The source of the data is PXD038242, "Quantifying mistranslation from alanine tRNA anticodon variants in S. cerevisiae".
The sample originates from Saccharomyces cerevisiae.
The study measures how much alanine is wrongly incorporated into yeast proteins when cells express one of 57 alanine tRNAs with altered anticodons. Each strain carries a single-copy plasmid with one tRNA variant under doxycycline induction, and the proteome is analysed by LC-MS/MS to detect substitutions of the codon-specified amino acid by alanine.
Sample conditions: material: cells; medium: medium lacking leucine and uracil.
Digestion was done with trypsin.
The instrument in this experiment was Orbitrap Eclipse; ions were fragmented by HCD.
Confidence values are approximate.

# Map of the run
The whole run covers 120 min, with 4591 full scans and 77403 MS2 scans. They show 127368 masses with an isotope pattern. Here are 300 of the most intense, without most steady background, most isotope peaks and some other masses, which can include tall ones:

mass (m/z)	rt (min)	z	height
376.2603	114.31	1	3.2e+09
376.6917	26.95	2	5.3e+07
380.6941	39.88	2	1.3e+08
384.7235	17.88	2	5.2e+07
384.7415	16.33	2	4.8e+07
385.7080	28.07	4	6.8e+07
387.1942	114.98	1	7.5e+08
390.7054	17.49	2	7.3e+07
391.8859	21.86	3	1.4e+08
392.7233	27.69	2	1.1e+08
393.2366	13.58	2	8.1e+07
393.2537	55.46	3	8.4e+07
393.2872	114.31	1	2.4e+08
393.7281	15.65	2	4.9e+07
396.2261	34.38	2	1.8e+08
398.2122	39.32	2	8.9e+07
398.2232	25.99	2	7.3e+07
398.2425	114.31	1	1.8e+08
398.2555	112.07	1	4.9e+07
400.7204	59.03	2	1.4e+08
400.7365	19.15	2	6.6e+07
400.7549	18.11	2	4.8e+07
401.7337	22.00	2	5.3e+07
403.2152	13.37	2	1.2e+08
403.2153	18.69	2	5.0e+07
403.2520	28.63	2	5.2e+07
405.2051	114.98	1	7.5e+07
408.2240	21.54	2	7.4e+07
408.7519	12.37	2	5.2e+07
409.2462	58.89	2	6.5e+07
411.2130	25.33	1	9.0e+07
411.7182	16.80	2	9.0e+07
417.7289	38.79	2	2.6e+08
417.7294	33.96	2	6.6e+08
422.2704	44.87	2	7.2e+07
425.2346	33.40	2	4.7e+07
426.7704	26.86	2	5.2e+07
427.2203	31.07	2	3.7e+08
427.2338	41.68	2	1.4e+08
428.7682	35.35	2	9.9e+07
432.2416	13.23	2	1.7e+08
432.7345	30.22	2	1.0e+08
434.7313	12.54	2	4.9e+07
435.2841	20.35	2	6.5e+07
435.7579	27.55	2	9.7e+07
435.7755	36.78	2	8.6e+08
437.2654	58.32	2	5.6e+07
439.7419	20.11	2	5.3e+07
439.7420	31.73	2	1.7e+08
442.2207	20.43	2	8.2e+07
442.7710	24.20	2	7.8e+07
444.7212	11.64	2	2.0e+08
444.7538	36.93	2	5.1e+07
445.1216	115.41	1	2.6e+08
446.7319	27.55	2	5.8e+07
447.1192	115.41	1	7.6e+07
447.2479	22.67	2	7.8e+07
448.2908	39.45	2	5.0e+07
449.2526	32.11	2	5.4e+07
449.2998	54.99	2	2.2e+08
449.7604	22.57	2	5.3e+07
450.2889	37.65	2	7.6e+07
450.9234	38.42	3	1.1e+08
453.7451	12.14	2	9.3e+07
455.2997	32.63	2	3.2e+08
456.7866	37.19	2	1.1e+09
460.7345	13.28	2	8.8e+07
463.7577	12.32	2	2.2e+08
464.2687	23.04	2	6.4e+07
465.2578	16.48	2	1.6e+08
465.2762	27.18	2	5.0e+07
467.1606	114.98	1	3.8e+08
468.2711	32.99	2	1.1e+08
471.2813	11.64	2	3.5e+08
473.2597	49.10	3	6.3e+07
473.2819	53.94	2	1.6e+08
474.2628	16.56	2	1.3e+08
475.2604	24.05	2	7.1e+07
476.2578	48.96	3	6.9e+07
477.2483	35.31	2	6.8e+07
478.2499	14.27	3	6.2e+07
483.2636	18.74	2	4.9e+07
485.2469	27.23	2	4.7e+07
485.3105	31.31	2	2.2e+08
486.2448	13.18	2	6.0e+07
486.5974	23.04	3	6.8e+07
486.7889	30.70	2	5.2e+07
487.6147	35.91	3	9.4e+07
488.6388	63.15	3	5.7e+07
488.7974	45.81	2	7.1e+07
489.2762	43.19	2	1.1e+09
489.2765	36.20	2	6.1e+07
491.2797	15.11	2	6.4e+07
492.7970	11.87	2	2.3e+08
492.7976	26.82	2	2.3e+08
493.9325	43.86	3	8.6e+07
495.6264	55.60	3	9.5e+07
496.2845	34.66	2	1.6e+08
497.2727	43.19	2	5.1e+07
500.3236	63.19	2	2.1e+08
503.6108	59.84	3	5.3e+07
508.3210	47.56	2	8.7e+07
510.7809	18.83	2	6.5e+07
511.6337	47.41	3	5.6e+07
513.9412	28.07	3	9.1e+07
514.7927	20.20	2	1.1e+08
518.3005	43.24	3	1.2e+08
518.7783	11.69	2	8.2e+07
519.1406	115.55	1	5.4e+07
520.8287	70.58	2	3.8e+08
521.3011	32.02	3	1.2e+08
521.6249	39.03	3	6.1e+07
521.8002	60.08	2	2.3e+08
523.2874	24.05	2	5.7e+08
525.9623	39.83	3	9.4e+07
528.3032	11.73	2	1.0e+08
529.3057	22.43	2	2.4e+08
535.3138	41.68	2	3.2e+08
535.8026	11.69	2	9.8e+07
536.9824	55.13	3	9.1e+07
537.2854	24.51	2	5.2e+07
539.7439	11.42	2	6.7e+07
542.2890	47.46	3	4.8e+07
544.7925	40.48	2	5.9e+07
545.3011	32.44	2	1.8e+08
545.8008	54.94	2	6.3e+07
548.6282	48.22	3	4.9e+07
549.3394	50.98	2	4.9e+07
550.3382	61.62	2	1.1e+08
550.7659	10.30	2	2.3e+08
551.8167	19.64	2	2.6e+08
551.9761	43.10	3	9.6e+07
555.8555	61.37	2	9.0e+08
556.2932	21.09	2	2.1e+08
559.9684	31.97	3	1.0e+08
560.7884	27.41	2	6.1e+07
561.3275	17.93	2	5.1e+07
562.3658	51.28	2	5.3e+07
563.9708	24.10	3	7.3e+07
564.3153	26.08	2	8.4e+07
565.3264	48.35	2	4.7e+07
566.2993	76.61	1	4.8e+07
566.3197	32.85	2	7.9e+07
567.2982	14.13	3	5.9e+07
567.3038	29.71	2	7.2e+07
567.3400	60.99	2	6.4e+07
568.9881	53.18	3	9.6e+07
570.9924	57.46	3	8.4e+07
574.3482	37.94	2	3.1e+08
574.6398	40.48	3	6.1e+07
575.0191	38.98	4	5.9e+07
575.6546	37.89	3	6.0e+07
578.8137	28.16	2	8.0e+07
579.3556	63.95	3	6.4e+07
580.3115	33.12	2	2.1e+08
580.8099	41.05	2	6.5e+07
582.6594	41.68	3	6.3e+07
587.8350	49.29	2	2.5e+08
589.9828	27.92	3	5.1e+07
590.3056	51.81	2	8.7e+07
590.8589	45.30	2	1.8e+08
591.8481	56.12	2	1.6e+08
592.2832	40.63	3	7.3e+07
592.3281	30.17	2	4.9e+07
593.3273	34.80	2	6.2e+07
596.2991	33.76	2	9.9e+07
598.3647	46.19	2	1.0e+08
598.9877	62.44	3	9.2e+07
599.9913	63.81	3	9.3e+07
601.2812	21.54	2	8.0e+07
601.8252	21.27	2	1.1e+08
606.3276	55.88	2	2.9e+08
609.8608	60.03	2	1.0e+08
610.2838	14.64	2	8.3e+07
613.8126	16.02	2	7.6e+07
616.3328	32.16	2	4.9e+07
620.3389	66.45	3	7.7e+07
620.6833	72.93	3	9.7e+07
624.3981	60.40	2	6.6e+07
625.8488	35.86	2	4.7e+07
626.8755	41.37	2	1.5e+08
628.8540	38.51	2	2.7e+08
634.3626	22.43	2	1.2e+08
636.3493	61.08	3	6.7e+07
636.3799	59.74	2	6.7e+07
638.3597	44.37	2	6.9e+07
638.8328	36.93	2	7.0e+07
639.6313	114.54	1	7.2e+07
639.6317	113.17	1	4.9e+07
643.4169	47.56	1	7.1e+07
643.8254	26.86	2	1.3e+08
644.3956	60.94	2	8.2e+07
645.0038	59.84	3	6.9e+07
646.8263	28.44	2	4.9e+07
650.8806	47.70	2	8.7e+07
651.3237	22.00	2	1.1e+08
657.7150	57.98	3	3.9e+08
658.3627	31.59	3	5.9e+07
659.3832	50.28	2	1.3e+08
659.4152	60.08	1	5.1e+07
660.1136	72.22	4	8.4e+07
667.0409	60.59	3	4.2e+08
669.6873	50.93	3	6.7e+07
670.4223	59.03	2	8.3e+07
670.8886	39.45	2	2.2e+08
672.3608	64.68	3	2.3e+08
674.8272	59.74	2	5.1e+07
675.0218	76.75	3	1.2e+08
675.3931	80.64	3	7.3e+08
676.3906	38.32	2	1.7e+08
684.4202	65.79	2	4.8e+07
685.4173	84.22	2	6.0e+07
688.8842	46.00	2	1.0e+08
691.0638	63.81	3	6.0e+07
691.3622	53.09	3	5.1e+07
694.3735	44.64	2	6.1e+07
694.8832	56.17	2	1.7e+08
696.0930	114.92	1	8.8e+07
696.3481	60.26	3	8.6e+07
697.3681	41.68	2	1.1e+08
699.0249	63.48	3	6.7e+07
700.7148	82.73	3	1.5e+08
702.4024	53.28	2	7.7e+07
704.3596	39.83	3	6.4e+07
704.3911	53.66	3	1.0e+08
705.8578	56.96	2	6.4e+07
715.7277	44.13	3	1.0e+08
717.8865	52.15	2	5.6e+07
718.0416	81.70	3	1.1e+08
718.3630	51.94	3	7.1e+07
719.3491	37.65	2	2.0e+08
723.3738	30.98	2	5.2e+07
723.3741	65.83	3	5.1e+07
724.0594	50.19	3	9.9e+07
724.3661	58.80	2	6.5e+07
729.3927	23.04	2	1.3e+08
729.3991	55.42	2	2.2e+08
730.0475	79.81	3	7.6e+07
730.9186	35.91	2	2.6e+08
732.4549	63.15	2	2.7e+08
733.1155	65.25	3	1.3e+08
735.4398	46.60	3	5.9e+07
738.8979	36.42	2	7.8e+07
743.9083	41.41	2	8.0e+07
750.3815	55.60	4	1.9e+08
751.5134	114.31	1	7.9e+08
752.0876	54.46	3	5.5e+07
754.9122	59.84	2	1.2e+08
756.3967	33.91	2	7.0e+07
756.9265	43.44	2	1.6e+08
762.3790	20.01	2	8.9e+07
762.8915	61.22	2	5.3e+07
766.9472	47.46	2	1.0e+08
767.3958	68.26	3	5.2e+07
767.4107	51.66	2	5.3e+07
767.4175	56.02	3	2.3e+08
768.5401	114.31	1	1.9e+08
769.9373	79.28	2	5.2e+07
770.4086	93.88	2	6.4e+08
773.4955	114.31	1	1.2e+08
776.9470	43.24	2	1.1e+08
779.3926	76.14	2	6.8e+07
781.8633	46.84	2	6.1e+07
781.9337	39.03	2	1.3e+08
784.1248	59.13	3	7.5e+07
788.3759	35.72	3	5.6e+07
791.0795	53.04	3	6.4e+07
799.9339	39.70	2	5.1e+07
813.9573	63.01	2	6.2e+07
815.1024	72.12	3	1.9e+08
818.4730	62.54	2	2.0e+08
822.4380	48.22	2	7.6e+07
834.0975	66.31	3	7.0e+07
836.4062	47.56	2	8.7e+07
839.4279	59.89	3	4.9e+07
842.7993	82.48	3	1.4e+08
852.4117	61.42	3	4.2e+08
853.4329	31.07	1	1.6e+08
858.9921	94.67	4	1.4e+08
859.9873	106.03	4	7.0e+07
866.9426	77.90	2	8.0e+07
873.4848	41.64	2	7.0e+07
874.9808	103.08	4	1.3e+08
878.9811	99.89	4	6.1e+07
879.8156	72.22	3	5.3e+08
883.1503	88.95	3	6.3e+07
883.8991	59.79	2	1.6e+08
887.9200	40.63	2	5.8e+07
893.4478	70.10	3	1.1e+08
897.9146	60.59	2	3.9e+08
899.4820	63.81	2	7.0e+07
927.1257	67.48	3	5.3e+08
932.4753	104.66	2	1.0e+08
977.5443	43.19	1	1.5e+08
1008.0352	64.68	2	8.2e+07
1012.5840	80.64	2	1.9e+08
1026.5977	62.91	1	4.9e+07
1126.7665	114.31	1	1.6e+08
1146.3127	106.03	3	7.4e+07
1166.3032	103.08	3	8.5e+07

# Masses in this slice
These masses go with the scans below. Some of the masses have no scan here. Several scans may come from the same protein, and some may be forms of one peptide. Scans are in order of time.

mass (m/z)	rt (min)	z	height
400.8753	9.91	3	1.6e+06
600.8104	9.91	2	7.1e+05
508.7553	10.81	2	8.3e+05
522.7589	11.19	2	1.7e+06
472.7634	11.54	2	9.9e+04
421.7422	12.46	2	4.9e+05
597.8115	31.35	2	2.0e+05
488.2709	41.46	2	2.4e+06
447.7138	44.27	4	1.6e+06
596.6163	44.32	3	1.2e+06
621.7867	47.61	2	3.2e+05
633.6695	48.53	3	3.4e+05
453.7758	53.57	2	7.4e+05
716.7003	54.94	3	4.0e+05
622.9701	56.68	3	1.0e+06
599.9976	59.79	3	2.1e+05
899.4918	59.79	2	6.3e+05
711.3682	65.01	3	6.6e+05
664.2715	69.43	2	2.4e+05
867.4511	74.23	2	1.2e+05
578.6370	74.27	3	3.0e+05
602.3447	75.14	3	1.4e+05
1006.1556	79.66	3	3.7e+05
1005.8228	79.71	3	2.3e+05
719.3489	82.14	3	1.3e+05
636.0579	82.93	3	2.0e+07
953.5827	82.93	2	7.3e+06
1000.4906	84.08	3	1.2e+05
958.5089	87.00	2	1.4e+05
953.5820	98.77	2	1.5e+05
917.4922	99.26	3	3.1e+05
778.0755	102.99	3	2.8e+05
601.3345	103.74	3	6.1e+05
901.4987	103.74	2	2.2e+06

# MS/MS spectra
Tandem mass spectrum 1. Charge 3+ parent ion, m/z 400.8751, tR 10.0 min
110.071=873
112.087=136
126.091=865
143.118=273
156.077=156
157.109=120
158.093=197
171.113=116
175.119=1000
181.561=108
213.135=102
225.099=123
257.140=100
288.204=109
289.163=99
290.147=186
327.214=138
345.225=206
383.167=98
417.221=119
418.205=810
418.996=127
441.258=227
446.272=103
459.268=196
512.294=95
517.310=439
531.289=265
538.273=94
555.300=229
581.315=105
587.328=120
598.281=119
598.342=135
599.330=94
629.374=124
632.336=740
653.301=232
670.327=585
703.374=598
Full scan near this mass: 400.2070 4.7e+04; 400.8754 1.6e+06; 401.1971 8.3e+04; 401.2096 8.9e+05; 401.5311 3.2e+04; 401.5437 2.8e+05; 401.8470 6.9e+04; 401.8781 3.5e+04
Annotation: {"112.087": "R-NH3 immonium", "126.091": "K(ac)-NH3 immonium", "143.118": "K(ac) immonium", "157.109": "y1-H2O", "158.093": "y1-NH3", "175.119": "y1", "257.140": "y4-H2O 2+", "290.147": "y2", "327.214": "b2", "418.205": "y3", "441.258": "b3", "531.289": "y4", "538.273": "b4-NH3", "555.300": "b4", "653.301": "b5-NH3", "670.327": "b5"}
Likeliest peptide: RK(ac)NNDIQDR
Estimated confidence: 99%
Also possible: n/a

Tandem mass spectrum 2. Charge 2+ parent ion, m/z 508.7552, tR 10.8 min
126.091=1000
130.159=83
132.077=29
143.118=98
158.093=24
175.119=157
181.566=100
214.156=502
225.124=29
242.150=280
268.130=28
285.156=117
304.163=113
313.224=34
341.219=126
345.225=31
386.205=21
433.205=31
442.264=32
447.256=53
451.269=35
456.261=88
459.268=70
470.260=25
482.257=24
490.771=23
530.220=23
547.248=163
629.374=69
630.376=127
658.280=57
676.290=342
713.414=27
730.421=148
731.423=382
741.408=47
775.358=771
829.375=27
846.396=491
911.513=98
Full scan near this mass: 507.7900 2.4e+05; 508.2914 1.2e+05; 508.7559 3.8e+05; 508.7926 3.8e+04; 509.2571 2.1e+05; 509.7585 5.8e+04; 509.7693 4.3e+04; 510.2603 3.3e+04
Annotation: {"126.091": "K(ac)-NH3 immonium", "143.118": "a1", "158.093": "y1-NH3", "175.119": "y1", "214.156": "a2", "225.124": "b2-NH3", "242.150": "b2", "304.163": "y2", "313.224": "a3", "341.219": "b3", "433.205": "y3", "442.264": "a4", "470.260": "b4", "530.220": "y4-NH3", "547.248": "y4", "658.280": "y5-H2O", "676.290": "y5", "775.358": "y6", "829.375": "y7-NH3", "846.396": "y7"}
Likeliest peptide: K(ac)AVENEER
Estimated confidence: 95%
Also possible: n/a

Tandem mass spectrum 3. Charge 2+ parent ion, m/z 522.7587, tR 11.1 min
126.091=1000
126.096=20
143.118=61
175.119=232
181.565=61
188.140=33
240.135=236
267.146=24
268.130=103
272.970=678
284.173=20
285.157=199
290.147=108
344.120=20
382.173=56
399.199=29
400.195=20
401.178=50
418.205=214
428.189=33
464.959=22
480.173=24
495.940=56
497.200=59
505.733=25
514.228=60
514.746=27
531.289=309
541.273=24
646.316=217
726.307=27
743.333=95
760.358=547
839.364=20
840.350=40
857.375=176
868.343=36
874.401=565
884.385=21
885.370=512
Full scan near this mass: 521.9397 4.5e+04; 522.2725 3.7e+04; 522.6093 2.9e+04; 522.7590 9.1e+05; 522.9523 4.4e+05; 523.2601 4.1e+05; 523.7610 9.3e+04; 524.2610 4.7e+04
Against scan 1, this peptide measures about 156.10 Da lighter. Recurring here: that scan's y1, y2, y3 and y4. Shifted by that mass: scan 1's b3 to 285.157 (b2 here), b4 to 399.199 (b3 here), b5 to 514.228 (b4 here).
Annotation: {"126.091": "K(ac)-NH3 immonium", "143.118": "a1", "175.119": "y1", "267.146": "b2-H2O", "268.130": "b2-NH3", "285.157": "b2", "290.147": "y2", "344.120": "NND internal", "382.173": "b3-NH3", "399.199": "b3", "400.195": "y3-H2O", "401.178": "y3-NH3", "418.205": "y3", "497.200": "b4-NH3", "514.228": "b4", "531.289": "y4", "646.316": "y5", "743.333": "y6-NH3", "760.358": "y6", "857.375": "y7-NH3", "874.401": "y7"}
Likeliest peptide: K(ac)NNDIQDR
Estimated confidence: 98%
Also possible: n/a

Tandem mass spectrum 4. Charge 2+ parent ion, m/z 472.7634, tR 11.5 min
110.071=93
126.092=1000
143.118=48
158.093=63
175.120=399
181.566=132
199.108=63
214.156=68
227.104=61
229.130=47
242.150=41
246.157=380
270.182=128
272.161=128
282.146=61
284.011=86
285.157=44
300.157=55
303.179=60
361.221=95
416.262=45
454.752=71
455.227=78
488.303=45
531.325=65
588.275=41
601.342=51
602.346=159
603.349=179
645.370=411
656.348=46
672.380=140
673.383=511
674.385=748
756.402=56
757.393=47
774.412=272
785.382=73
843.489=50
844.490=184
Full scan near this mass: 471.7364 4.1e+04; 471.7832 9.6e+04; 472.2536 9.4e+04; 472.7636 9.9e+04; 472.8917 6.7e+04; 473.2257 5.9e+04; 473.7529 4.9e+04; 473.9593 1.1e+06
Annotation: {"126.092": "K(ac)-NH3 immonium", "143.118": "a1", "158.093": "y1-NH3", "175.120": "y1", "272.161": "a2", "282.146": "b2-H2O", "300.157": "b2", "361.221": "y3", "531.325": "y4", "645.370": "y5", "756.402": "y6-H2O", "757.393": "y6-NH3", "774.412": "y6"}
Likeliest peptide: K(ac)ENK(ac)SVR
Estimated confidence: 90%
Also possible: n/a

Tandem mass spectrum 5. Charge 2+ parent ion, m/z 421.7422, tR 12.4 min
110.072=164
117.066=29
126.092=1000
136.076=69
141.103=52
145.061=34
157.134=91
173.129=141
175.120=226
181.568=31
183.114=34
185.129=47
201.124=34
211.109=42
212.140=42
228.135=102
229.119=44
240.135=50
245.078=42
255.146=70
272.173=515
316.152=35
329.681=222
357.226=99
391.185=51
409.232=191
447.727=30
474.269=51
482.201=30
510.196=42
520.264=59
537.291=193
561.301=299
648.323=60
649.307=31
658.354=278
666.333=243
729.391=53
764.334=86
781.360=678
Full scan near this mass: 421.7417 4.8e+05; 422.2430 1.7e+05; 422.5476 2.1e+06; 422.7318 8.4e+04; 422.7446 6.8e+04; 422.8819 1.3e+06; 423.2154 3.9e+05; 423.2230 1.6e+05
Annotation: {"126.092": "K(ac)-NH3 immonium", "157.134": "a2", "175.120": "y1", "185.129": "b2", "329.681": "y5 2+", "474.269": "y3", "561.301": "y4", "658.354": "y5", "729.391": "y6"}
Likeliest peptide: IAPSK(ac)ER
Estimated confidence: 85%
Also possible: n/a

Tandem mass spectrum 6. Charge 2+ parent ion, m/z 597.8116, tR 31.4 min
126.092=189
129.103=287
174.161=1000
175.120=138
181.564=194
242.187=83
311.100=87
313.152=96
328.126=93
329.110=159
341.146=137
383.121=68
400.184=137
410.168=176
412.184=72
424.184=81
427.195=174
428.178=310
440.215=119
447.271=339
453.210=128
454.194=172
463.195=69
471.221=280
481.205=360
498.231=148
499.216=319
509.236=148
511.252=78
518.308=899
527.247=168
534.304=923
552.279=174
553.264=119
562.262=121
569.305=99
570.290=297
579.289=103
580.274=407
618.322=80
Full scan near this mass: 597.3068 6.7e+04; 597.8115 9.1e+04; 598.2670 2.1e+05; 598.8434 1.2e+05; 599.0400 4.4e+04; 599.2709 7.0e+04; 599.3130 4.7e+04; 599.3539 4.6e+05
Annotation: no ion series assigned
Likeliest peptide: unassigned

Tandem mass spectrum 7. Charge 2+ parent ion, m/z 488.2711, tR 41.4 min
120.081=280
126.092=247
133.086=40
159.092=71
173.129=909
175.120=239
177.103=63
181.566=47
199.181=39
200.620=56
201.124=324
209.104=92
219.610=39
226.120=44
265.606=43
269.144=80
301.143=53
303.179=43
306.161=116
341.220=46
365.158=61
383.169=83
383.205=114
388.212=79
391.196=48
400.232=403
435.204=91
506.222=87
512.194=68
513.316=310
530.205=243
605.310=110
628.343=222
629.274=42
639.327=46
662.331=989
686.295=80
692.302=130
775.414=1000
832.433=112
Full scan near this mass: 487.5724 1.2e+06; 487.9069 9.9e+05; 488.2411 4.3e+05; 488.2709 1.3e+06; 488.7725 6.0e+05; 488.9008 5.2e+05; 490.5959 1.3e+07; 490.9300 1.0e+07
Annotation: {"126.092": "K(ac)-NH3 immonium", "173.129": "a2", "175.120": "y1", "201.124": "b2", "306.161": "y2", "341.220": "LGK(ac) internal", "388.212": "y6 2+", "435.204": "y3", "605.310": "y4", "662.331": "y5", "775.414": "y6"}
Likeliest peptide: SLLGK(ac)EMR
Estimated confidence: 99%
Also possible: n/a

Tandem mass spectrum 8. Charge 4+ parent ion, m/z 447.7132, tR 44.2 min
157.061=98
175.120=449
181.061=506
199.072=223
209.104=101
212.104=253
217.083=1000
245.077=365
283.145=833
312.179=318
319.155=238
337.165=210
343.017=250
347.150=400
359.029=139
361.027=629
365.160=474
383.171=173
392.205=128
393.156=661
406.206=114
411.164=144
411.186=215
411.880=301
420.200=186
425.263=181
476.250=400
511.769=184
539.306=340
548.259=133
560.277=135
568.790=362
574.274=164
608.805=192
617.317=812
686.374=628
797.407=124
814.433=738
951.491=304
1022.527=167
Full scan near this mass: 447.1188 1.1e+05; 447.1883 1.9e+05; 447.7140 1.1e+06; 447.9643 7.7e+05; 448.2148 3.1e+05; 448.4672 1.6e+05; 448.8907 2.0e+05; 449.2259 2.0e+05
Annotation: {"175.120": "y1", "209.104": "AH internal", "212.104": "PN internal", "217.083": "a2", "245.077": "b2", "312.179": "y2", "337.165": "AHQ internal", "411.880": "y10 3+", "420.200": "PNAH internal", "425.263": "y3", "476.250": "y7 2+", "511.769": "y8 2+", "539.306": "y4", "548.259": "PNAHQ internal", "560.277": "y9-NH3 2+", "568.790": "y9 2+", "608.805": "y10-NH3 2+", "617.317": "y10 2+", "686.374": "y5", "797.407": "y6-NH3", "814.433": "y6", "951.491": "y7", "1022.527": "y8"}
Likeliest peptide: DEYFPNAHQFNIHR
Estimated confidence: 99%
Also possible: n/a

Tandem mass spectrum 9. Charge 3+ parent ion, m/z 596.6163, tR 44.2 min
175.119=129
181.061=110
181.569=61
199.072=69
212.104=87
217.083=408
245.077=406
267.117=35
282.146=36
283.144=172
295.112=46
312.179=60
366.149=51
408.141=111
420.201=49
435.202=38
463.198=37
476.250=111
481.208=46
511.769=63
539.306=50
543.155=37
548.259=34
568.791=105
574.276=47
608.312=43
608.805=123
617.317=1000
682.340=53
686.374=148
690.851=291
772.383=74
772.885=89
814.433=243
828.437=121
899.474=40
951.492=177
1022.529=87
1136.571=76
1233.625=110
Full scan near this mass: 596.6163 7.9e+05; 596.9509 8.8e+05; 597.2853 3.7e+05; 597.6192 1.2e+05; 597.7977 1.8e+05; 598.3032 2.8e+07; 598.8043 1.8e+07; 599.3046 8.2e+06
The same neutral mass as scan 8, at another charge and at about the same time. The peaks in common include that scan's y5, y6, y7, y7 2+, y8, y8 2+, y9 2+ and y10 2+.
Annotation: {"175.119": "y1", "212.104": "PN internal", "217.083": "a2", "245.077": "b2", "312.179": "y2", "408.141": "b3", "420.201": "PNAH internal", "476.250": "y7 2+", "511.769": "y8 2+", "539.306": "y4", "548.259": "PNAHQ internal", "568.791": "y9 2+", "608.805": "y10-NH3 2+", "617.317": "y10 2+", "682.340": "y11-NH3 2+", "686.374": "y5", "690.851": "y11 2+", "772.383": "y12 2+", "772.885": "y12 2+ isotope", "814.433": "y6", "951.492": "y7", "1022.529": "y8", "1136.571": "y9", "1233.625": "y10"}
Likeliest peptide: DEYFPNAHQFNIHR
Estimated confidence: 99%
Also possible: n/a

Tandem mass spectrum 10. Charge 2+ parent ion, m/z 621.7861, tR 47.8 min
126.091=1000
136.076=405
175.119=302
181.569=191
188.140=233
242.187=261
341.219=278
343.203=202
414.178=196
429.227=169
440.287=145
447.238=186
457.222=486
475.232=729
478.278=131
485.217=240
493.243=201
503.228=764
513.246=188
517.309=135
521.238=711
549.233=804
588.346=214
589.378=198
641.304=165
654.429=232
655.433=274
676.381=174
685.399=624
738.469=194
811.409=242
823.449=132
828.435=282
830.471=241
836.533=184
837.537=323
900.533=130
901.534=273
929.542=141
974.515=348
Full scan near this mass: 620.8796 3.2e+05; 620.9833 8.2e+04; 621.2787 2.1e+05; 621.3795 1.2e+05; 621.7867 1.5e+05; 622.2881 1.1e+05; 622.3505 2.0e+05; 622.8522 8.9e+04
Annotation: {"126.091": "K(ac)-NH3 immonium", "175.119": "y1", "676.381": "y5", "823.449": "y6"}
Likeliest peptide: SGDC(cam)FMK(ac)SLR
Estimated confidence: 90%
Also possible: n/a

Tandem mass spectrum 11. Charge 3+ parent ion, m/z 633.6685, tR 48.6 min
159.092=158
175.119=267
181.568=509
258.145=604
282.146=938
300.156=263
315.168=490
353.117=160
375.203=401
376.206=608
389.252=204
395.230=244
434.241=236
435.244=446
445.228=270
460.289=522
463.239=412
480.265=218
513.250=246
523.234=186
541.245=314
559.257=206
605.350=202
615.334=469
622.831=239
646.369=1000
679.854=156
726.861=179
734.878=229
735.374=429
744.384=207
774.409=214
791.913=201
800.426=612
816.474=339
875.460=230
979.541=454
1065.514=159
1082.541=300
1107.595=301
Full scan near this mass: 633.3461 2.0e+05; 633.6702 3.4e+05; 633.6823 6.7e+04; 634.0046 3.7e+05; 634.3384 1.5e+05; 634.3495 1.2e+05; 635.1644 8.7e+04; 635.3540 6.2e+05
Annotation: {"159.092": "W immonium", "175.119": "y1", "282.146": "b2-H2O", "300.156": "b2", "389.252": "y3", "395.230": "b3-H2O", "460.289": "y4", "622.831": "y9 2+", "646.369": "y5", "679.854": "y10 2+", "734.878": "y11-H2O 2+", "735.374": "y11-NH3 2+", "791.913": "y12-NH3 2+", "800.426": "y12 2+", "816.474": "y6", "979.541": "y7", "1065.514": "b8-H2O", "1107.595": "y8"}
Likeliest peptide: EK(ac)LQNHQYK(ac)WALTR
Estimated confidence: 90%
Also possible: n/a

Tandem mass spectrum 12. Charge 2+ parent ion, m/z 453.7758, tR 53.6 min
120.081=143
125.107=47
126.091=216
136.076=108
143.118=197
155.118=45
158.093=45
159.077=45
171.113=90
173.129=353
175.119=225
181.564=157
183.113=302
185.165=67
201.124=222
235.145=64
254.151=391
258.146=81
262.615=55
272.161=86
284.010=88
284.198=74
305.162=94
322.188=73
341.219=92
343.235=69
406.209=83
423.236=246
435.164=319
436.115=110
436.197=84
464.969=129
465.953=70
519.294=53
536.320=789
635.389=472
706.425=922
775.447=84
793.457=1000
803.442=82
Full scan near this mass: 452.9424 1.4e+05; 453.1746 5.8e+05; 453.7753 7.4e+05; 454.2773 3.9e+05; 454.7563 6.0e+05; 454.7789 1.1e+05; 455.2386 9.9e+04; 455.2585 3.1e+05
Annotation: {"120.081": "F immonium", "143.118": "AV-CO internal", "158.093": "y1-NH3", "159.077": "SA internal", "171.113": "AV internal", "173.129": "a2", "175.119": "y1", "183.113": "b2-H2O", "201.124": "b2", "254.151": "b3-H2O", "258.146": "SAV internal", "272.161": "b3", "284.198": "AVL internal", "305.162": "y2-NH3", "322.188": "y2", "406.209": "y3-NH3", "423.236": "y3", "519.294": "y4-NH3", "536.320": "y4", "635.389": "y5", "706.425": "y6", "775.447": "y7-H2O", "793.457": "y7"}
Likeliest peptide: LSAVLTFR
Estimated confidence: 99%
Also possible: n/a

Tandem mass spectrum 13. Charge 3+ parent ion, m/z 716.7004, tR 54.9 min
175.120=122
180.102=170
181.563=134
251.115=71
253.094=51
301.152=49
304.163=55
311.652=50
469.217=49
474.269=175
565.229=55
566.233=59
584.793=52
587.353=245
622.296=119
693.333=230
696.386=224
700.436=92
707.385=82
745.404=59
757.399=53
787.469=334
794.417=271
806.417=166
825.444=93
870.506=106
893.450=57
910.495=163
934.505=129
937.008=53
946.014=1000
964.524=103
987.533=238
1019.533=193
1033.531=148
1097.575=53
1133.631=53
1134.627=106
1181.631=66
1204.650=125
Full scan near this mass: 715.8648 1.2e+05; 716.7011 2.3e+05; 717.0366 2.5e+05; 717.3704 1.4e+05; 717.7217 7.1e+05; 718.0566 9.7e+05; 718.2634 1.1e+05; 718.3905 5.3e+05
Annotation: {"175.120": "y1", "253.094": "b2", "304.163": "y2", "311.652": "b5 2+", "474.269": "y3", "587.353": "y4", "622.296": "b5", "693.333": "b6", "700.436": "y5", "787.469": "y6", "806.417": "b7", "870.506": "y7-CH4SO", "893.450": "b8", "934.505": "y7", "1097.575": "y8"}
Likeliest peptide: DHAQK(ac)AISGTYM(ox)SLIK(ac)ER
Estimated confidence: 90%
Also possible: n/a

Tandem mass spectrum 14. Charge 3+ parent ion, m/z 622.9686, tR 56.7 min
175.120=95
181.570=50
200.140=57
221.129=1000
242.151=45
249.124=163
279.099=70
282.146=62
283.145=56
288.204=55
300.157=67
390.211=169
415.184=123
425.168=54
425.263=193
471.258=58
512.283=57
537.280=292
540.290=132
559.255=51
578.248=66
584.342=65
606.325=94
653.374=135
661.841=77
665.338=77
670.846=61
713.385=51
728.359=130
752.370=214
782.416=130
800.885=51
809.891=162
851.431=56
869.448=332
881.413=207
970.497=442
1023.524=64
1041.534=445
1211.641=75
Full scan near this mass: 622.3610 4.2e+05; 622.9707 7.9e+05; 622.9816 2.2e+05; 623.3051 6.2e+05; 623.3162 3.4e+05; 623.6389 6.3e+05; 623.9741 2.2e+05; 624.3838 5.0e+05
Annotation: {"175.120": "y1", "221.129": "a2", "242.151": "K(ac)A internal", "249.124": "b2", "279.099": "YD internal", "282.146": "EK(ac)-H2O internal", "288.204": "y2", "300.157": "EK(ac) internal", "415.184": "DEK(ac) internal", "425.263": "y3", "540.290": "y4", "578.248": "YDEK(ac) internal", "606.325": "y10 2+", "653.374": "y5", "661.841": "y11-H2O 2+", "670.846": "y11 2+", "728.359": "y12 2+", "782.416": "y6", "800.885": "y13-H2O 2+", "809.891": "y13 2+", "851.431": "y7-H2O", "869.448": "y7", "970.497": "y8", "1023.524": "y9-H2O", "1041.534": "y9", "1211.641": "y10"}
Likeliest peptide: TFYDEK(ac)ATSELDHLR
Estimated confidence: 99%
Also possible: n/a

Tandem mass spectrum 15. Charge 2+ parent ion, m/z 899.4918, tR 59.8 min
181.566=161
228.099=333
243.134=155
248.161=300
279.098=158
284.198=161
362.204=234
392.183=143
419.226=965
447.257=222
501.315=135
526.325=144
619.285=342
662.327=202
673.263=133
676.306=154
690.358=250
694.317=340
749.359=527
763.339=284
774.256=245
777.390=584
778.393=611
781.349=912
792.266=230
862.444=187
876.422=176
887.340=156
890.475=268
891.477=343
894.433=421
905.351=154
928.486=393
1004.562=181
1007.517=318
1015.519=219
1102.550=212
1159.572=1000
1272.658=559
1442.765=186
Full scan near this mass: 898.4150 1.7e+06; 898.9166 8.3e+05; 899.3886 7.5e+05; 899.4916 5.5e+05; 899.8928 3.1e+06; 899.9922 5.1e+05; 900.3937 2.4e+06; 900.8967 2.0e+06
Annotation: {"243.134": "b2", "501.315": "y4", "526.325": "b4", "690.358": "b13-NH3 2+", "928.486": "y8", "1015.519": "y9", "1102.550": "y10", "1159.572": "y11", "1272.658": "y12", "1442.765": "y13"}
Likeliest peptide: ELIK(ac)LGSSPSQDVLNR
Estimated confidence: 99%
Also possible: n/a

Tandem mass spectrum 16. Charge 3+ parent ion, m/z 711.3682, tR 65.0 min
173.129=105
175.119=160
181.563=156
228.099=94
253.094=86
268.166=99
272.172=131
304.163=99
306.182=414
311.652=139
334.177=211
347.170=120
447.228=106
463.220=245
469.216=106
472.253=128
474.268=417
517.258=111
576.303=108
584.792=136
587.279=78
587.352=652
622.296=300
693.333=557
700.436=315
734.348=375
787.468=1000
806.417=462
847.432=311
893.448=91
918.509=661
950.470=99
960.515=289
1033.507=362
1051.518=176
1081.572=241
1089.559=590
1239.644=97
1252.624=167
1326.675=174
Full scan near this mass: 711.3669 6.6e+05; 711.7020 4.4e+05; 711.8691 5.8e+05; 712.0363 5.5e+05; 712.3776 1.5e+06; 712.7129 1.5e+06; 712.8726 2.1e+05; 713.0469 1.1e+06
Relative to scan 13, this peptide measures about 16.00 Da lighter. The peaks in common include that scan's b7, b8, y1, y2, y3, y4, y5 and y6. Shifted by that mass: scan 13's y7 to 918.509, y8 to 1081.572.
Annotation: {"175.119": "y1", "253.094": "b2", "304.163": "y2", "311.652": "b5 2+", "347.170": "b6 2+", "447.228": "b8 2+", "474.268": "y3", "517.258": "b10-H2O 2+", "587.352": "y4", "622.296": "b5", "693.333": "b6", "700.436": "y5", "787.468": "y6", "806.417": "b7", "893.448": "b8", "918.509": "y7", "950.470": "b9", "1033.507": "b10-H2O", "1051.518": "b10", "1081.572": "y8", "1239.644": "y10", "1326.675": "y11"}
Likeliest peptide: DHAQK(ac)AISGTYMSLIK(ac)ER
Estimated confidence: 90%
Also possible: n/a

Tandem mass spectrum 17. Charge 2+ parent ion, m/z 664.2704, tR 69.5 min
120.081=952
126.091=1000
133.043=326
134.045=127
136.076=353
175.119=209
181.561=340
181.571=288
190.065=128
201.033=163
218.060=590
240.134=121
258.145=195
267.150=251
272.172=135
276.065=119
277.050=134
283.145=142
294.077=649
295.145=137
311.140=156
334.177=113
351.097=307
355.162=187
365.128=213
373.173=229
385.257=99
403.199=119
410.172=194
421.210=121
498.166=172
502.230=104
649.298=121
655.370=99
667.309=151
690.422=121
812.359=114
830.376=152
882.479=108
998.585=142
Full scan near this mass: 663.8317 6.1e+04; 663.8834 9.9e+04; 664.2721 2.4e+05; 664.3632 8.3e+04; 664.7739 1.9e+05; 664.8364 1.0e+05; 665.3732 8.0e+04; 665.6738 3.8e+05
Annotation: {"120.081": "F immonium", "126.091": "K(ac)-NH3 immonium", "133.043": "C(cam) immonium", "134.045": "y1", "136.076": "Y immonium", "190.065": "GC(cam)-CO internal", "218.060": "GC(cam) internal", "240.134": "SK(ac)-H2O internal", "258.145": "SK(ac) internal", "267.150": "a2", "276.065": "y2-H2O", "283.145": "YF-CO internal", "294.077": "y2", "295.145": "b2", "311.140": "YF internal", "334.177": "K(ac)Y internal", "351.097": "y3", "355.162": "DSK(ac)-H2O internal", "365.128": "FGC(cam) internal", "373.173": "DSK(ac) internal", "403.199": "SK(ac)Y-H2O internal", "410.172": "b3", "421.210": "SK(ac)Y internal", "498.166": "y4", "649.298": "b5-H2O", "667.309": "b5", "812.359": "b6-H2O", "830.376": "b6"}
Likeliest peptide: FFDSK(ac)YFGC(cam)D
Estimated confidence: 99%
Also possible: n/a

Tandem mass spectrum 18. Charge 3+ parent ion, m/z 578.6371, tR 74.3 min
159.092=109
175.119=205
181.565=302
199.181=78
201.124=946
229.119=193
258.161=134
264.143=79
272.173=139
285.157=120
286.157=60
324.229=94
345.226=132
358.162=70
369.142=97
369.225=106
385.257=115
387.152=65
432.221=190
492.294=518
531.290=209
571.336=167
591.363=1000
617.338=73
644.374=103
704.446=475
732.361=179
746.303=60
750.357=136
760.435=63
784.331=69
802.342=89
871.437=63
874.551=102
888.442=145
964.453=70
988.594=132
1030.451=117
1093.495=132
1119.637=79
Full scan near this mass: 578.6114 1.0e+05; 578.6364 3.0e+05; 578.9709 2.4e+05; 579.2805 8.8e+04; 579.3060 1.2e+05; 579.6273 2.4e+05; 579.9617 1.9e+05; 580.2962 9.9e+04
Annotation: {"175.119": "y1", "201.124": "a2", "229.119": "b2", "285.157": "NK(ac) internal", "345.226": "y2", "358.162": "b3", "369.142": "EEQ-H2O internal", "387.152": "EEQ internal", "492.294": "y3", "591.363": "y4", "704.446": "y5", "746.303": "b6", "874.551": "y6", "988.594": "y7", "1030.451": "b8", "1119.637": "y8"}
Likeliest peptide: DIEEQMNK(ac)IVFK(ac)R
Estimated confidence: 90%
Also possible: n/a

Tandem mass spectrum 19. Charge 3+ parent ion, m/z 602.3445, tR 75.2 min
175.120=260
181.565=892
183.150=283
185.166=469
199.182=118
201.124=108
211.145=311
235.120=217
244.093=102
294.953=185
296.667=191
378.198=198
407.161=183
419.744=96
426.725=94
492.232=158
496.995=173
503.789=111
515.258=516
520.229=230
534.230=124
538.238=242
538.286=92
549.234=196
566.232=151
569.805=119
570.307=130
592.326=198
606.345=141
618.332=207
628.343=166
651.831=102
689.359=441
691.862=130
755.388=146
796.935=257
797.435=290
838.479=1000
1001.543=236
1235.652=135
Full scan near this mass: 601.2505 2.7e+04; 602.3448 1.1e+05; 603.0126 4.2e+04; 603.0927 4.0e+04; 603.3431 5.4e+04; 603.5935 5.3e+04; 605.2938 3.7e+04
Annotation: {"175.120": "y1", "185.166": "a2", "419.744": "y7 2+", "515.258": "y4", "569.805": "y9 2+", "570.307": "y9 2+ isotope", "592.326": "PIFPH internal", "618.332": "y10 2+", "628.343": "y5", "691.862": "y11 2+", "755.388": "PIFPHY internal", "796.935": "y13 2+", "797.435": "y13 2+ isotope", "838.479": "y7", "1001.543": "y8", "1235.652": "y10"}
Likeliest peptide: VIPIFPHYPLIPNER
Estimated confidence: 99%
Also possible: n/a

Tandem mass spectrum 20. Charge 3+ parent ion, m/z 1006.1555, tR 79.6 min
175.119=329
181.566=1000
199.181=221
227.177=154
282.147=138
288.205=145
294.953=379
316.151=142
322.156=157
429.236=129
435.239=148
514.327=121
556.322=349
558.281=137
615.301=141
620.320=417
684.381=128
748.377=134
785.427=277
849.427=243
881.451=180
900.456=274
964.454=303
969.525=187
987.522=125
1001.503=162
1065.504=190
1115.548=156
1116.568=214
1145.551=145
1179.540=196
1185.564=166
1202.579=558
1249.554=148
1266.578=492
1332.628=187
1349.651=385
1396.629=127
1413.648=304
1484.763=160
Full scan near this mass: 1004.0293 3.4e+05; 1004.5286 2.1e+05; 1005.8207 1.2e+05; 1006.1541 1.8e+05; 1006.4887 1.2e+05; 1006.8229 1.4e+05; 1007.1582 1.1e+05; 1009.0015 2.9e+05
Annotation: {"175.119": "y1", "199.181": "a2", "227.177": "b2", "316.151": "LSD internal", "322.156": "y2", "429.236": "b4", "435.239": "y3", "556.322": "y5-CH4SO", "620.320": "y5", "684.381": "y6-CH4SO", "748.377": "y6", "785.427": "y7-CH4SO", "849.427": "y7", "900.456": "y8-CH4SO", "964.454": "y8", "969.525": "b8", "1001.503": "y9-CH4SO", "1065.504": "y9", "1115.548": "y10-CH4SO", "1179.540": "y10", "1202.579": "y11-CH4SO", "1249.554": "y11-NH3", "1266.578": "y11", "1349.651": "y12-CH4SO", "1396.629": "y12-NH3", "1413.648": "y12"}
Likeliest peptide: LLSDLEK(ac)QFSDGNIFSNTDTQGQLM(ox)R with an M+1 precursor
Estimated confidence: 98%
Also possible: n/a

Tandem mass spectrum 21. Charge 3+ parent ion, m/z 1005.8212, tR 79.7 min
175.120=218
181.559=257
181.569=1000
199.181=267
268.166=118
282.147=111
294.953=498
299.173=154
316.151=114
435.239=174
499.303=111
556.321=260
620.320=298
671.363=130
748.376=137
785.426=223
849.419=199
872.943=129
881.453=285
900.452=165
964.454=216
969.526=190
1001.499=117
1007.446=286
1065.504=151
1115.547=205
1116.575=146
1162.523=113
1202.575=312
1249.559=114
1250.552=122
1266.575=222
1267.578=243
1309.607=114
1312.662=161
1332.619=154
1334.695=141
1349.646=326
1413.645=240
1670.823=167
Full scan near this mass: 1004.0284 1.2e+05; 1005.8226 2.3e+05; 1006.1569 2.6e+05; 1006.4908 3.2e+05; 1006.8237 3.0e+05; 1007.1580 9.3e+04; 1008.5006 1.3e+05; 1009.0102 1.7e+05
Annotation: {"175.120": "y1", "199.181": "a2", "299.173": "GQL internal", "316.151": "LSD internal", "435.239": "y3", "499.303": "y4-CH4SO", "556.321": "y5-CH4SO", "620.320": "y5", "671.363": "b6", "748.376": "y6", "785.426": "y7-CH4SO", "849.419": "y7", "900.452": "y8-CH4SO", "964.454": "y8", "969.526": "b8", "1001.499": "y9-CH4SO", "1065.504": "y9", "1115.547": "y10-CH4SO", "1162.523": "y10-NH3", "1202.575": "y11-CH4SO", "1249.559": "y11-NH3", "1250.552": "y11-NH3 isotope", "1266.575": "y11", "1267.578": "y11 isotope", "1349.646": "y12-CH4SO", "1413.645": "y12"}
Likeliest peptide: LLSDLEK(ac)QFSDGNIFSNTDTQGQLM(ox)R
Estimated confidence: 99%
Also possible: n/a

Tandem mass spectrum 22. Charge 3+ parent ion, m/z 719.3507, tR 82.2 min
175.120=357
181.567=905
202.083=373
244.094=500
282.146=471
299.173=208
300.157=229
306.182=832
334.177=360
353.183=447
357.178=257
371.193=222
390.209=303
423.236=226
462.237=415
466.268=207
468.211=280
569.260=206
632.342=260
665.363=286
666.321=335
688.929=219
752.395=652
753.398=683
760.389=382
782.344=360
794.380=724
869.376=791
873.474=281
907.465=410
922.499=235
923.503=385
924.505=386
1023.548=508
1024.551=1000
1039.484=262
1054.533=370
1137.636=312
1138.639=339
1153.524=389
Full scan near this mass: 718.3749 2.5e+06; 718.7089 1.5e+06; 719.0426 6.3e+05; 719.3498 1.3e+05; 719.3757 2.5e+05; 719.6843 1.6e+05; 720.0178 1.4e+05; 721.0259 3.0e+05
Annotation: {"175.120": "y1", "244.094": "b2", "357.178": "b3", "468.211": "b4-NH3", "569.260": "b5-NH3", "666.321": "y5", "794.380": "y6", "907.465": "y7", "1054.533": "y8"}
Likeliest peptide: DQIQTWC(cam)K(ac)FIQTNEFR
Estimated confidence: 90%
Also possible: n/a

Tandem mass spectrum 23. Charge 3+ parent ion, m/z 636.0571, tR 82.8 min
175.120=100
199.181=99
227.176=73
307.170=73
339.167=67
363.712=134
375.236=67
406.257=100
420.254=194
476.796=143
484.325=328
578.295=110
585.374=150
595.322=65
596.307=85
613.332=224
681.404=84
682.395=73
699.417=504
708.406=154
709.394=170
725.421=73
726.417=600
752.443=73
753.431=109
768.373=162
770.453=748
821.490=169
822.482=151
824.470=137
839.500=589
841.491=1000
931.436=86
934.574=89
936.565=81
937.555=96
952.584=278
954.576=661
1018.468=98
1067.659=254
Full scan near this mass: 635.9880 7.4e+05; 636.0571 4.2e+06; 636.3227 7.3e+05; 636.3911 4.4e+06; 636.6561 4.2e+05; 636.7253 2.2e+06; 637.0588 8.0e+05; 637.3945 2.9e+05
Annotation: {"175.120": "y1", "199.181": "LI-CO internal", "227.176": "LI internal", "307.170": "b5 2+", "339.167": "b3-NH3", "363.712": "b6 2+", "420.254": "b7 2+", "476.796": "b8 2+", "484.325": "y4", "585.374": "y5", "595.322": "b5-H2O", "596.307": "b5-NH3", "613.332": "b5", "681.404": "y6-H2O", "682.395": "y6-NH3", "699.417": "y6", "708.406": "b6-H2O", "709.394": "b6-NH3", "726.417": "b6", "752.443": "y7-H2O", "753.431": "y7-NH3", "770.453": "y7", "821.490": "b7-H2O", "822.482": "b7-NH3", "824.470": "y8-NH3", "839.500": "b7", "841.491": "y8", "934.574": "b8-H2O", "936.565": "y9-H2O", "937.555": "y9-NH3", "952.584": "b8", "954.576": "y9", "1067.659": "y10"}
Likeliest peptide: QGK(ac)SK(ac)LIIIAANTPVLR
Estimated confidence: 90%
Also possible: n/a

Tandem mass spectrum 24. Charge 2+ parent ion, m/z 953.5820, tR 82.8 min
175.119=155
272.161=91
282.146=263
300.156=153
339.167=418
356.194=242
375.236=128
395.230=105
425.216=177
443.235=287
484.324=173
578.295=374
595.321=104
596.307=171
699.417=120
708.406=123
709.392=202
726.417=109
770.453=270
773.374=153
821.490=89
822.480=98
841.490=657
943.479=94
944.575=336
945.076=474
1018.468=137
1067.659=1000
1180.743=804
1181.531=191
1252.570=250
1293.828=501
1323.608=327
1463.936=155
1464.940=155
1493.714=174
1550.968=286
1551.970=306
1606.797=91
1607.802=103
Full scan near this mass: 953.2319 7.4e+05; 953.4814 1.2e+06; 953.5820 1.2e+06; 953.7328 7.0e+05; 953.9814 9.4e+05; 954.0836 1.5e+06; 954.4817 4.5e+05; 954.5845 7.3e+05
The same neutral mass as scan 23, in a different charge state and at about the same time. The peaks in common include that scan's b6, y1, y4, y6, y7, y8 and y10.
Annotation: {"175.119": "y1", "339.167": "b3-NH3", "356.194": "b3", "425.216": "b4-H2O", "484.324": "y4", "595.321": "b5-H2O", "596.307": "b5-NH3", "699.417": "y6", "708.406": "b6-H2O", "709.392": "b6-NH3", "726.417": "b6", "770.453": "y7", "821.490": "b7-H2O", "822.480": "b7-NH3", "841.490": "y8", "944.575": "p-H2O 2+", "945.076": "p-NH3 2+", "1067.659": "y10", "1180.743": "y11", "1293.828": "y12", "1463.936": "y13", "1464.940": "y13 isotope", "1550.968": "y14", "1551.970": "y14 isotope"}
Likeliest peptide: QGK(ac)SK(ac)LIIIAANTPVLR
Estimated confidence: 90%
Also possible: n/a

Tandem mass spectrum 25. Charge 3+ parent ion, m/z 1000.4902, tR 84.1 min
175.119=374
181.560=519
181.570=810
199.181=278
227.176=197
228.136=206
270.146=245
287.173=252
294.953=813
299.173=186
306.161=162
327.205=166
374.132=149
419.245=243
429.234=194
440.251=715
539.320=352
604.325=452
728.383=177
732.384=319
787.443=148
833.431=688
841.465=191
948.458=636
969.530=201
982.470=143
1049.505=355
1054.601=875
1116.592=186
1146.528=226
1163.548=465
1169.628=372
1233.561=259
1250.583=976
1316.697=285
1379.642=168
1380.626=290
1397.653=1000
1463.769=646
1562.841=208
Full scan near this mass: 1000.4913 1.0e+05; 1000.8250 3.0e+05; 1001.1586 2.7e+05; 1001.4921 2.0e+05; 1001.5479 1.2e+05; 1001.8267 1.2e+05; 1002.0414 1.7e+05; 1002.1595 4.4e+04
Compared with scan 21, this peptide measures about 15.99 Da lighter. Shared peaks include that scan's b8 and y1. Shifted by that mass: scan 21's y3 to 419.245, y5 to 604.325, y6 to 732.384, y7 to 833.431, y8 to 948.458.
Annotation: {"175.119": "y1", "199.181": "a2", "227.176": "b2", "228.136": "NI internal", "299.173": "K(ac)Q internal", "306.161": "y2", "374.132": "SDGN internal", "419.245": "y3", "429.234": "b4", "604.325": "y5", "732.384": "y6", "833.431": "y7", "841.465": "b7", "948.458": "y8", "969.530": "b8", "1049.505": "y9", "1116.592": "b9", "1146.528": "y10-NH3", "1163.548": "y10", "1233.561": "y11-NH3", "1250.583": "y11", "1379.642": "y12-H2O", "1380.626": "y12-NH3", "1397.653": "y12"}
Likeliest peptide: LLSDLEK(ac)QFSDGNIFSNTDTQGQLMR
Estimated confidence: 99%
Also possible: n/a

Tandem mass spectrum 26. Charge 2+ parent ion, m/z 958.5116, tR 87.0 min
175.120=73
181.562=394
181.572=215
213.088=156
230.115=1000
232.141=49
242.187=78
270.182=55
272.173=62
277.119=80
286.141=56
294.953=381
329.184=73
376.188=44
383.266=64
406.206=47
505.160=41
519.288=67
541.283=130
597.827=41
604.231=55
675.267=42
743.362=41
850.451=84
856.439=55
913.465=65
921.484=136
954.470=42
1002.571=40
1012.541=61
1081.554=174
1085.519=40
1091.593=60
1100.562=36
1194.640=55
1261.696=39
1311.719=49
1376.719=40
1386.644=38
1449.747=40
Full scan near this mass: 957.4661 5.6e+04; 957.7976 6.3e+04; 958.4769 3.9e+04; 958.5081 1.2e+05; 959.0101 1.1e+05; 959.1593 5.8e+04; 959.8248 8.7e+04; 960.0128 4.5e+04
Annotation: {"213.088": "y2-NH3", "230.115": "y2", "242.187": "a2", "270.182": "b2", "277.119": "FE internal", "286.141": "EGV internal", "329.184": "y3", "376.188": "VFE internal", "383.266": "b3", "541.283": "b11-H2O 2+", "597.827": "b12-H2O 2+", "856.439": "b8", "913.465": "b9", "1012.541": "b10", "1081.554": "b11-H2O", "1194.640": "b12-H2O", "1311.719": "b13"}
Likeliest peptide: K(ac)VITAGDEGVSLVFEVPN
Estimated confidence: 90%
Also possible: n/a

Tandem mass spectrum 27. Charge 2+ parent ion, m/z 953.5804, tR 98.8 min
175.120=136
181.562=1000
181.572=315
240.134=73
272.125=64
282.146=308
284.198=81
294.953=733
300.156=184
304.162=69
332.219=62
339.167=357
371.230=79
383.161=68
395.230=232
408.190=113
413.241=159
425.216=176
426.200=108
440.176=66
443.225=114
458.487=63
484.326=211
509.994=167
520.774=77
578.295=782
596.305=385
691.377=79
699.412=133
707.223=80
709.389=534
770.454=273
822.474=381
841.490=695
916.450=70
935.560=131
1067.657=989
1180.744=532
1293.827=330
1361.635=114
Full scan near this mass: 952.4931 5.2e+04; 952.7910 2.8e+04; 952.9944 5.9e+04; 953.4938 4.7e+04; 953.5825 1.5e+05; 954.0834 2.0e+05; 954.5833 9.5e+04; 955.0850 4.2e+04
The same precursor as scan 24, but 16 min later. Recurring here: that scan's y1, y4, y6, y7, y8, y10, y11 and y12.
Annotation: {"175.120": "y1", "284.198": "K(ac)L internal", "339.167": "b3-NH3", "371.230": "SK(ac)L internal", "425.216": "b4-H2O", "426.200": "b4-NH3", "443.225": "b4", "484.326": "y4", "596.305": "b5-NH3", "699.412": "y6", "709.389": "b6-NH3", "770.454": "y7", "822.474": "b7-NH3", "841.490": "y8", "935.560": "b8-NH3", "1067.657": "y10", "1180.744": "y11", "1293.827": "y12"}
Likeliest peptide: QGK(ac)SK(ac)LIIIAANTPVLR
Estimated confidence: 90%
Also possible: n/a

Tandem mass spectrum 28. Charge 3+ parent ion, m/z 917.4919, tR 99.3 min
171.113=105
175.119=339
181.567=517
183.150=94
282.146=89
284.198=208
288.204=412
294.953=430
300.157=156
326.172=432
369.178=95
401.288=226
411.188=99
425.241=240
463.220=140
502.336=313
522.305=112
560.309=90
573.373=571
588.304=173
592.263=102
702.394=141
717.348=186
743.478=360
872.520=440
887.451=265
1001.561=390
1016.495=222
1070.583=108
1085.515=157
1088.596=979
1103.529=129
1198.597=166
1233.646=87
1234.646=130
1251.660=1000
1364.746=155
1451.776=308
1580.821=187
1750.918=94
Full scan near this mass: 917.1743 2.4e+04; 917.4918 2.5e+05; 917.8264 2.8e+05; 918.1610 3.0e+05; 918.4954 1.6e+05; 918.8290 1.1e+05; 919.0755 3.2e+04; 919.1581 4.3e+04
Annotation: {"171.113": "b2", "175.119": "y1", "282.146": "EK(ac)-H2O internal", "284.198": "b3", "288.204": "y2", "300.157": "EK(ac) internal", "326.172": "PLD internal", "401.288": "y3", "425.241": "PLDV internal", "463.220": "YEK(ac) internal", "502.336": "y4", "573.373": "y5", "588.304": "PLDVY internal", "592.263": "YEK(ac)E internal", "717.348": "PLDVYE internal", "743.478": "y6", "872.520": "y7", "1001.561": "y8", "1070.583": "y9-H2O", "1088.596": "y9", "1233.646": "y10-H2O", "1234.646": "y10-H2O isotope", "1251.660": "y10", "1364.746": "y11", "1451.776": "y12", "1580.821": "y13", "1750.918": "y14"}
Likeliest peptide: GIIPLDVYEK(ac)ESIYSEEK(ac)ATLLR
Estimated confidence: 90%
Also possible: n/a

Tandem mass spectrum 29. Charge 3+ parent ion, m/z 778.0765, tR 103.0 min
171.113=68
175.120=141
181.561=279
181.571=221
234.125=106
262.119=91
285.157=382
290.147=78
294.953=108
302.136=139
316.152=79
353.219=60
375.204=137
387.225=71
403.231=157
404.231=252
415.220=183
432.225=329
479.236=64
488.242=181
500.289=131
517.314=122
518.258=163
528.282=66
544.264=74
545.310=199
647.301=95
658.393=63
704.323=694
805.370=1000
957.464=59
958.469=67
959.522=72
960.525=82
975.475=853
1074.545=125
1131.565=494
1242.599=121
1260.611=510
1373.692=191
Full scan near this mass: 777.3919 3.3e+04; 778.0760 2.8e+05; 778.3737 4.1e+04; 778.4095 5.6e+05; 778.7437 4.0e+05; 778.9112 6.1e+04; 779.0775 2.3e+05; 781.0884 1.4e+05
Annotation: {"171.113": "b2", "175.120": "y1", "234.125": "NF-CO internal", "262.119": "NF internal", "285.157": "b3", "290.147": "y2", "302.136": "SDV internal", "316.152": "ISD internal", "375.204": "LNF internal", "403.231": "y3", "404.231": "a4", "415.220": "ISDV internal", "432.225": "b4", "479.236": "y8-H2O 2+", "488.242": "y8 2+", "517.314": "a5", "518.258": "y4", "528.282": "b5-NH3", "545.310": "b5", "647.301": "y5", "658.393": "b6", "704.323": "y6", "805.370": "y7", "957.464": "y8-H2O", "958.469": "y8-H2O isotope", "959.522": "b9", "960.525": "b9 isotope", "975.475": "y8", "1074.545": "y9", "1131.565": "y10", "1242.599": "y11-H2O", "1260.611": "y11", "1373.692": "y12"}
Likeliest peptide: GLNFIISDVIEGVK(ac)TGEDIDR
Estimated confidence: 99%
Also possible: n/a

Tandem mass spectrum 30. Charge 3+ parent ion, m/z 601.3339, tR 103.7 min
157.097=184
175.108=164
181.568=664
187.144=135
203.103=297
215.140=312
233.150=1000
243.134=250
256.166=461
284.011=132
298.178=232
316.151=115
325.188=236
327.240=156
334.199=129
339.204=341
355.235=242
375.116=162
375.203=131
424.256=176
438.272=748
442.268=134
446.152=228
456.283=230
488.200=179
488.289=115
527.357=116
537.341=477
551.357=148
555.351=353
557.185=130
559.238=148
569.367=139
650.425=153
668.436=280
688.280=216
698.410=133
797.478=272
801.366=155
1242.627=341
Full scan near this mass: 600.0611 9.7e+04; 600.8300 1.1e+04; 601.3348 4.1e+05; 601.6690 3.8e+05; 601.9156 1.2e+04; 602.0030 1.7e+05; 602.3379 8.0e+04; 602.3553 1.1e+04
Annotation: {"157.097": "b2", "175.108": "TT-CO internal", "203.103": "TT internal", "215.140": "y2-H2O", "233.150": "y2", "243.134": "LE internal", "256.166": "b3", "316.151": "SDI internal", "327.240": "a4", "334.199": "y3", "355.235": "b4", "375.116": "GDSD internal", "424.256": "b5-H2O", "442.268": "b5", "527.357": "a6", "537.341": "b6-H2O", "555.351": "b6", "650.425": "b7-H2O", "668.436": "b7", "797.478": "b8", "1242.627": "b13"}
Likeliest peptide: VGVVSILEAGDSDILTTL
Estimated confidence: 99%
Also possible: n/a

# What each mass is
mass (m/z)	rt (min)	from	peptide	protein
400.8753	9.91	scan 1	RK(ac)NNDIQDR	ERG11
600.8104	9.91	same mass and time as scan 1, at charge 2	RK(ac)NNDIQDR	ERG11
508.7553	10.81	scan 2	K(ac)AVENEER	BRO1
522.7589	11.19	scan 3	K(ac)NNDIQDR	ERG11
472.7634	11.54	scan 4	K(ac)ENK(ac)SVR	RIT1
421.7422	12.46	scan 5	IAPSK(ac)ER	URK1
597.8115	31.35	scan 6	unknown	-
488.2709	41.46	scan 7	SLLGK(ac)EMR	ERG11
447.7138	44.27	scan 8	DEYFPNAHQFNIHR	ERG11
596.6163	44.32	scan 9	DEYFPNAHQFNIHR	ERG11
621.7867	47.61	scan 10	SGDC(cam)FMK(ac)SLR	URK1
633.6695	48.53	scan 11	EK(ac)LQNHQYK(ac)WALTR	URK1
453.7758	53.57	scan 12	LSAVLTFR	YIP5
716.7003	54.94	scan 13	DHAQK(ac)AISGTYM(ox)SLIK(ac)ER	ERG11
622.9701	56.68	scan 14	TFYDEK(ac)ATSELDHLR	BRO1
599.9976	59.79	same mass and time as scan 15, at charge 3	ELIK(ac)LGSSPSQDVLNR	URK1
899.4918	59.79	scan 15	ELIK(ac)LGSSPSQDVLNR	URK1
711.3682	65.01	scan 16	DHAQK(ac)AISGTYMSLIK(ac)ER	ERG11
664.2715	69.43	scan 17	FFDSK(ac)YFGC(cam)D	URK1
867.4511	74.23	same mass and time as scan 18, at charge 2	DIEEQMNK(ac)IVFK(ac)R	BRO1
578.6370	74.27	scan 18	DIEEQMNK(ac)IVFK(ac)R	BRO1
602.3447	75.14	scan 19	VIPIFPHYPLIPNER	RIT1
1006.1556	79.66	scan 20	LLSDLEK(ac)QFSDGNIFSNTDTQGQLM(ox)R with an M+1 precursor	BRO1
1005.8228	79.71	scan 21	LLSDLEK(ac)QFSDGNIFSNTDTQGQLM(ox)R	BRO1
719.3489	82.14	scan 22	DQIQTWC(cam)K(ac)FIQTNEFR	BRO1
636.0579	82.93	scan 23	QGK(ac)SK(ac)LIIIAANTPVLR	RPL30
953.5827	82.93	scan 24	QGK(ac)SK(ac)LIIIAANTPVLR	RPL30
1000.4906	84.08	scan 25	LLSDLEK(ac)QFSDGNIFSNTDTQGQLMR	BRO1
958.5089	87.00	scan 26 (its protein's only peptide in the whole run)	K(ac)VITAGDEGVSLVFEVPN	SQT1 (rests on one peptide)
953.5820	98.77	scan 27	QGK(ac)SK(ac)LIIIAANTPVLR	RPL30
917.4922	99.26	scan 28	GIIPLDVYEK(ac)ESIYSEEK(ac)ATLLR	BRO1
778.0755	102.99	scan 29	GLNFIISDVIEGVK(ac)TGEDIDR	YIP5
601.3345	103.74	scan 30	VGVVSILEAGDSDILTTL	RPL30
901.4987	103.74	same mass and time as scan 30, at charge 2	VGVVSILEAGDSDILTTL	RPL30

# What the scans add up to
- Scans 1, 3, 7, 8, 9, 13 and 16: 5 peptides of Lanosterol 14-alpha demethylase CYP51 (ERG11, P10614). These scans cover residues 211-218, 255-281 and 417-430 of its 530 residues.
- Scans 2, 14, 18, 20, 21, 22, 25 and 28: 6 peptides of Vacuolar-sorting protein BRO1 (BRO1, P48582). These scans cover residues 37-51, 365-387, 412-466 and 811-818 of its 844 residues.
- Scans 4 and 19: 2 peptides of tRNA A64-2'-O-ribosylphosphate transferase (RIT1, P23796). These scans cover residues 37-43 and 60-74 of its 513 residues.
- Scans 5, 10, 11, 15 and 17: 5 peptides of Uridine kinase (URK1, P27515). These scans cover residues 5-11, 269-284, 366-375 and 478-501 of its 501 residues.
- Scans 12 and 29: 2 peptides of Protein YIP5 (YIP5, P53108). These scans cover residues 112-119 and 153-173 of its 310 residues.
- Scans 23, 24, 27 and 30: 2 peptides of Large ribosomal subunit protein eL30 (RPL30, P14120). These scans cover residues 36-52 and 87-104 of its 105 residues.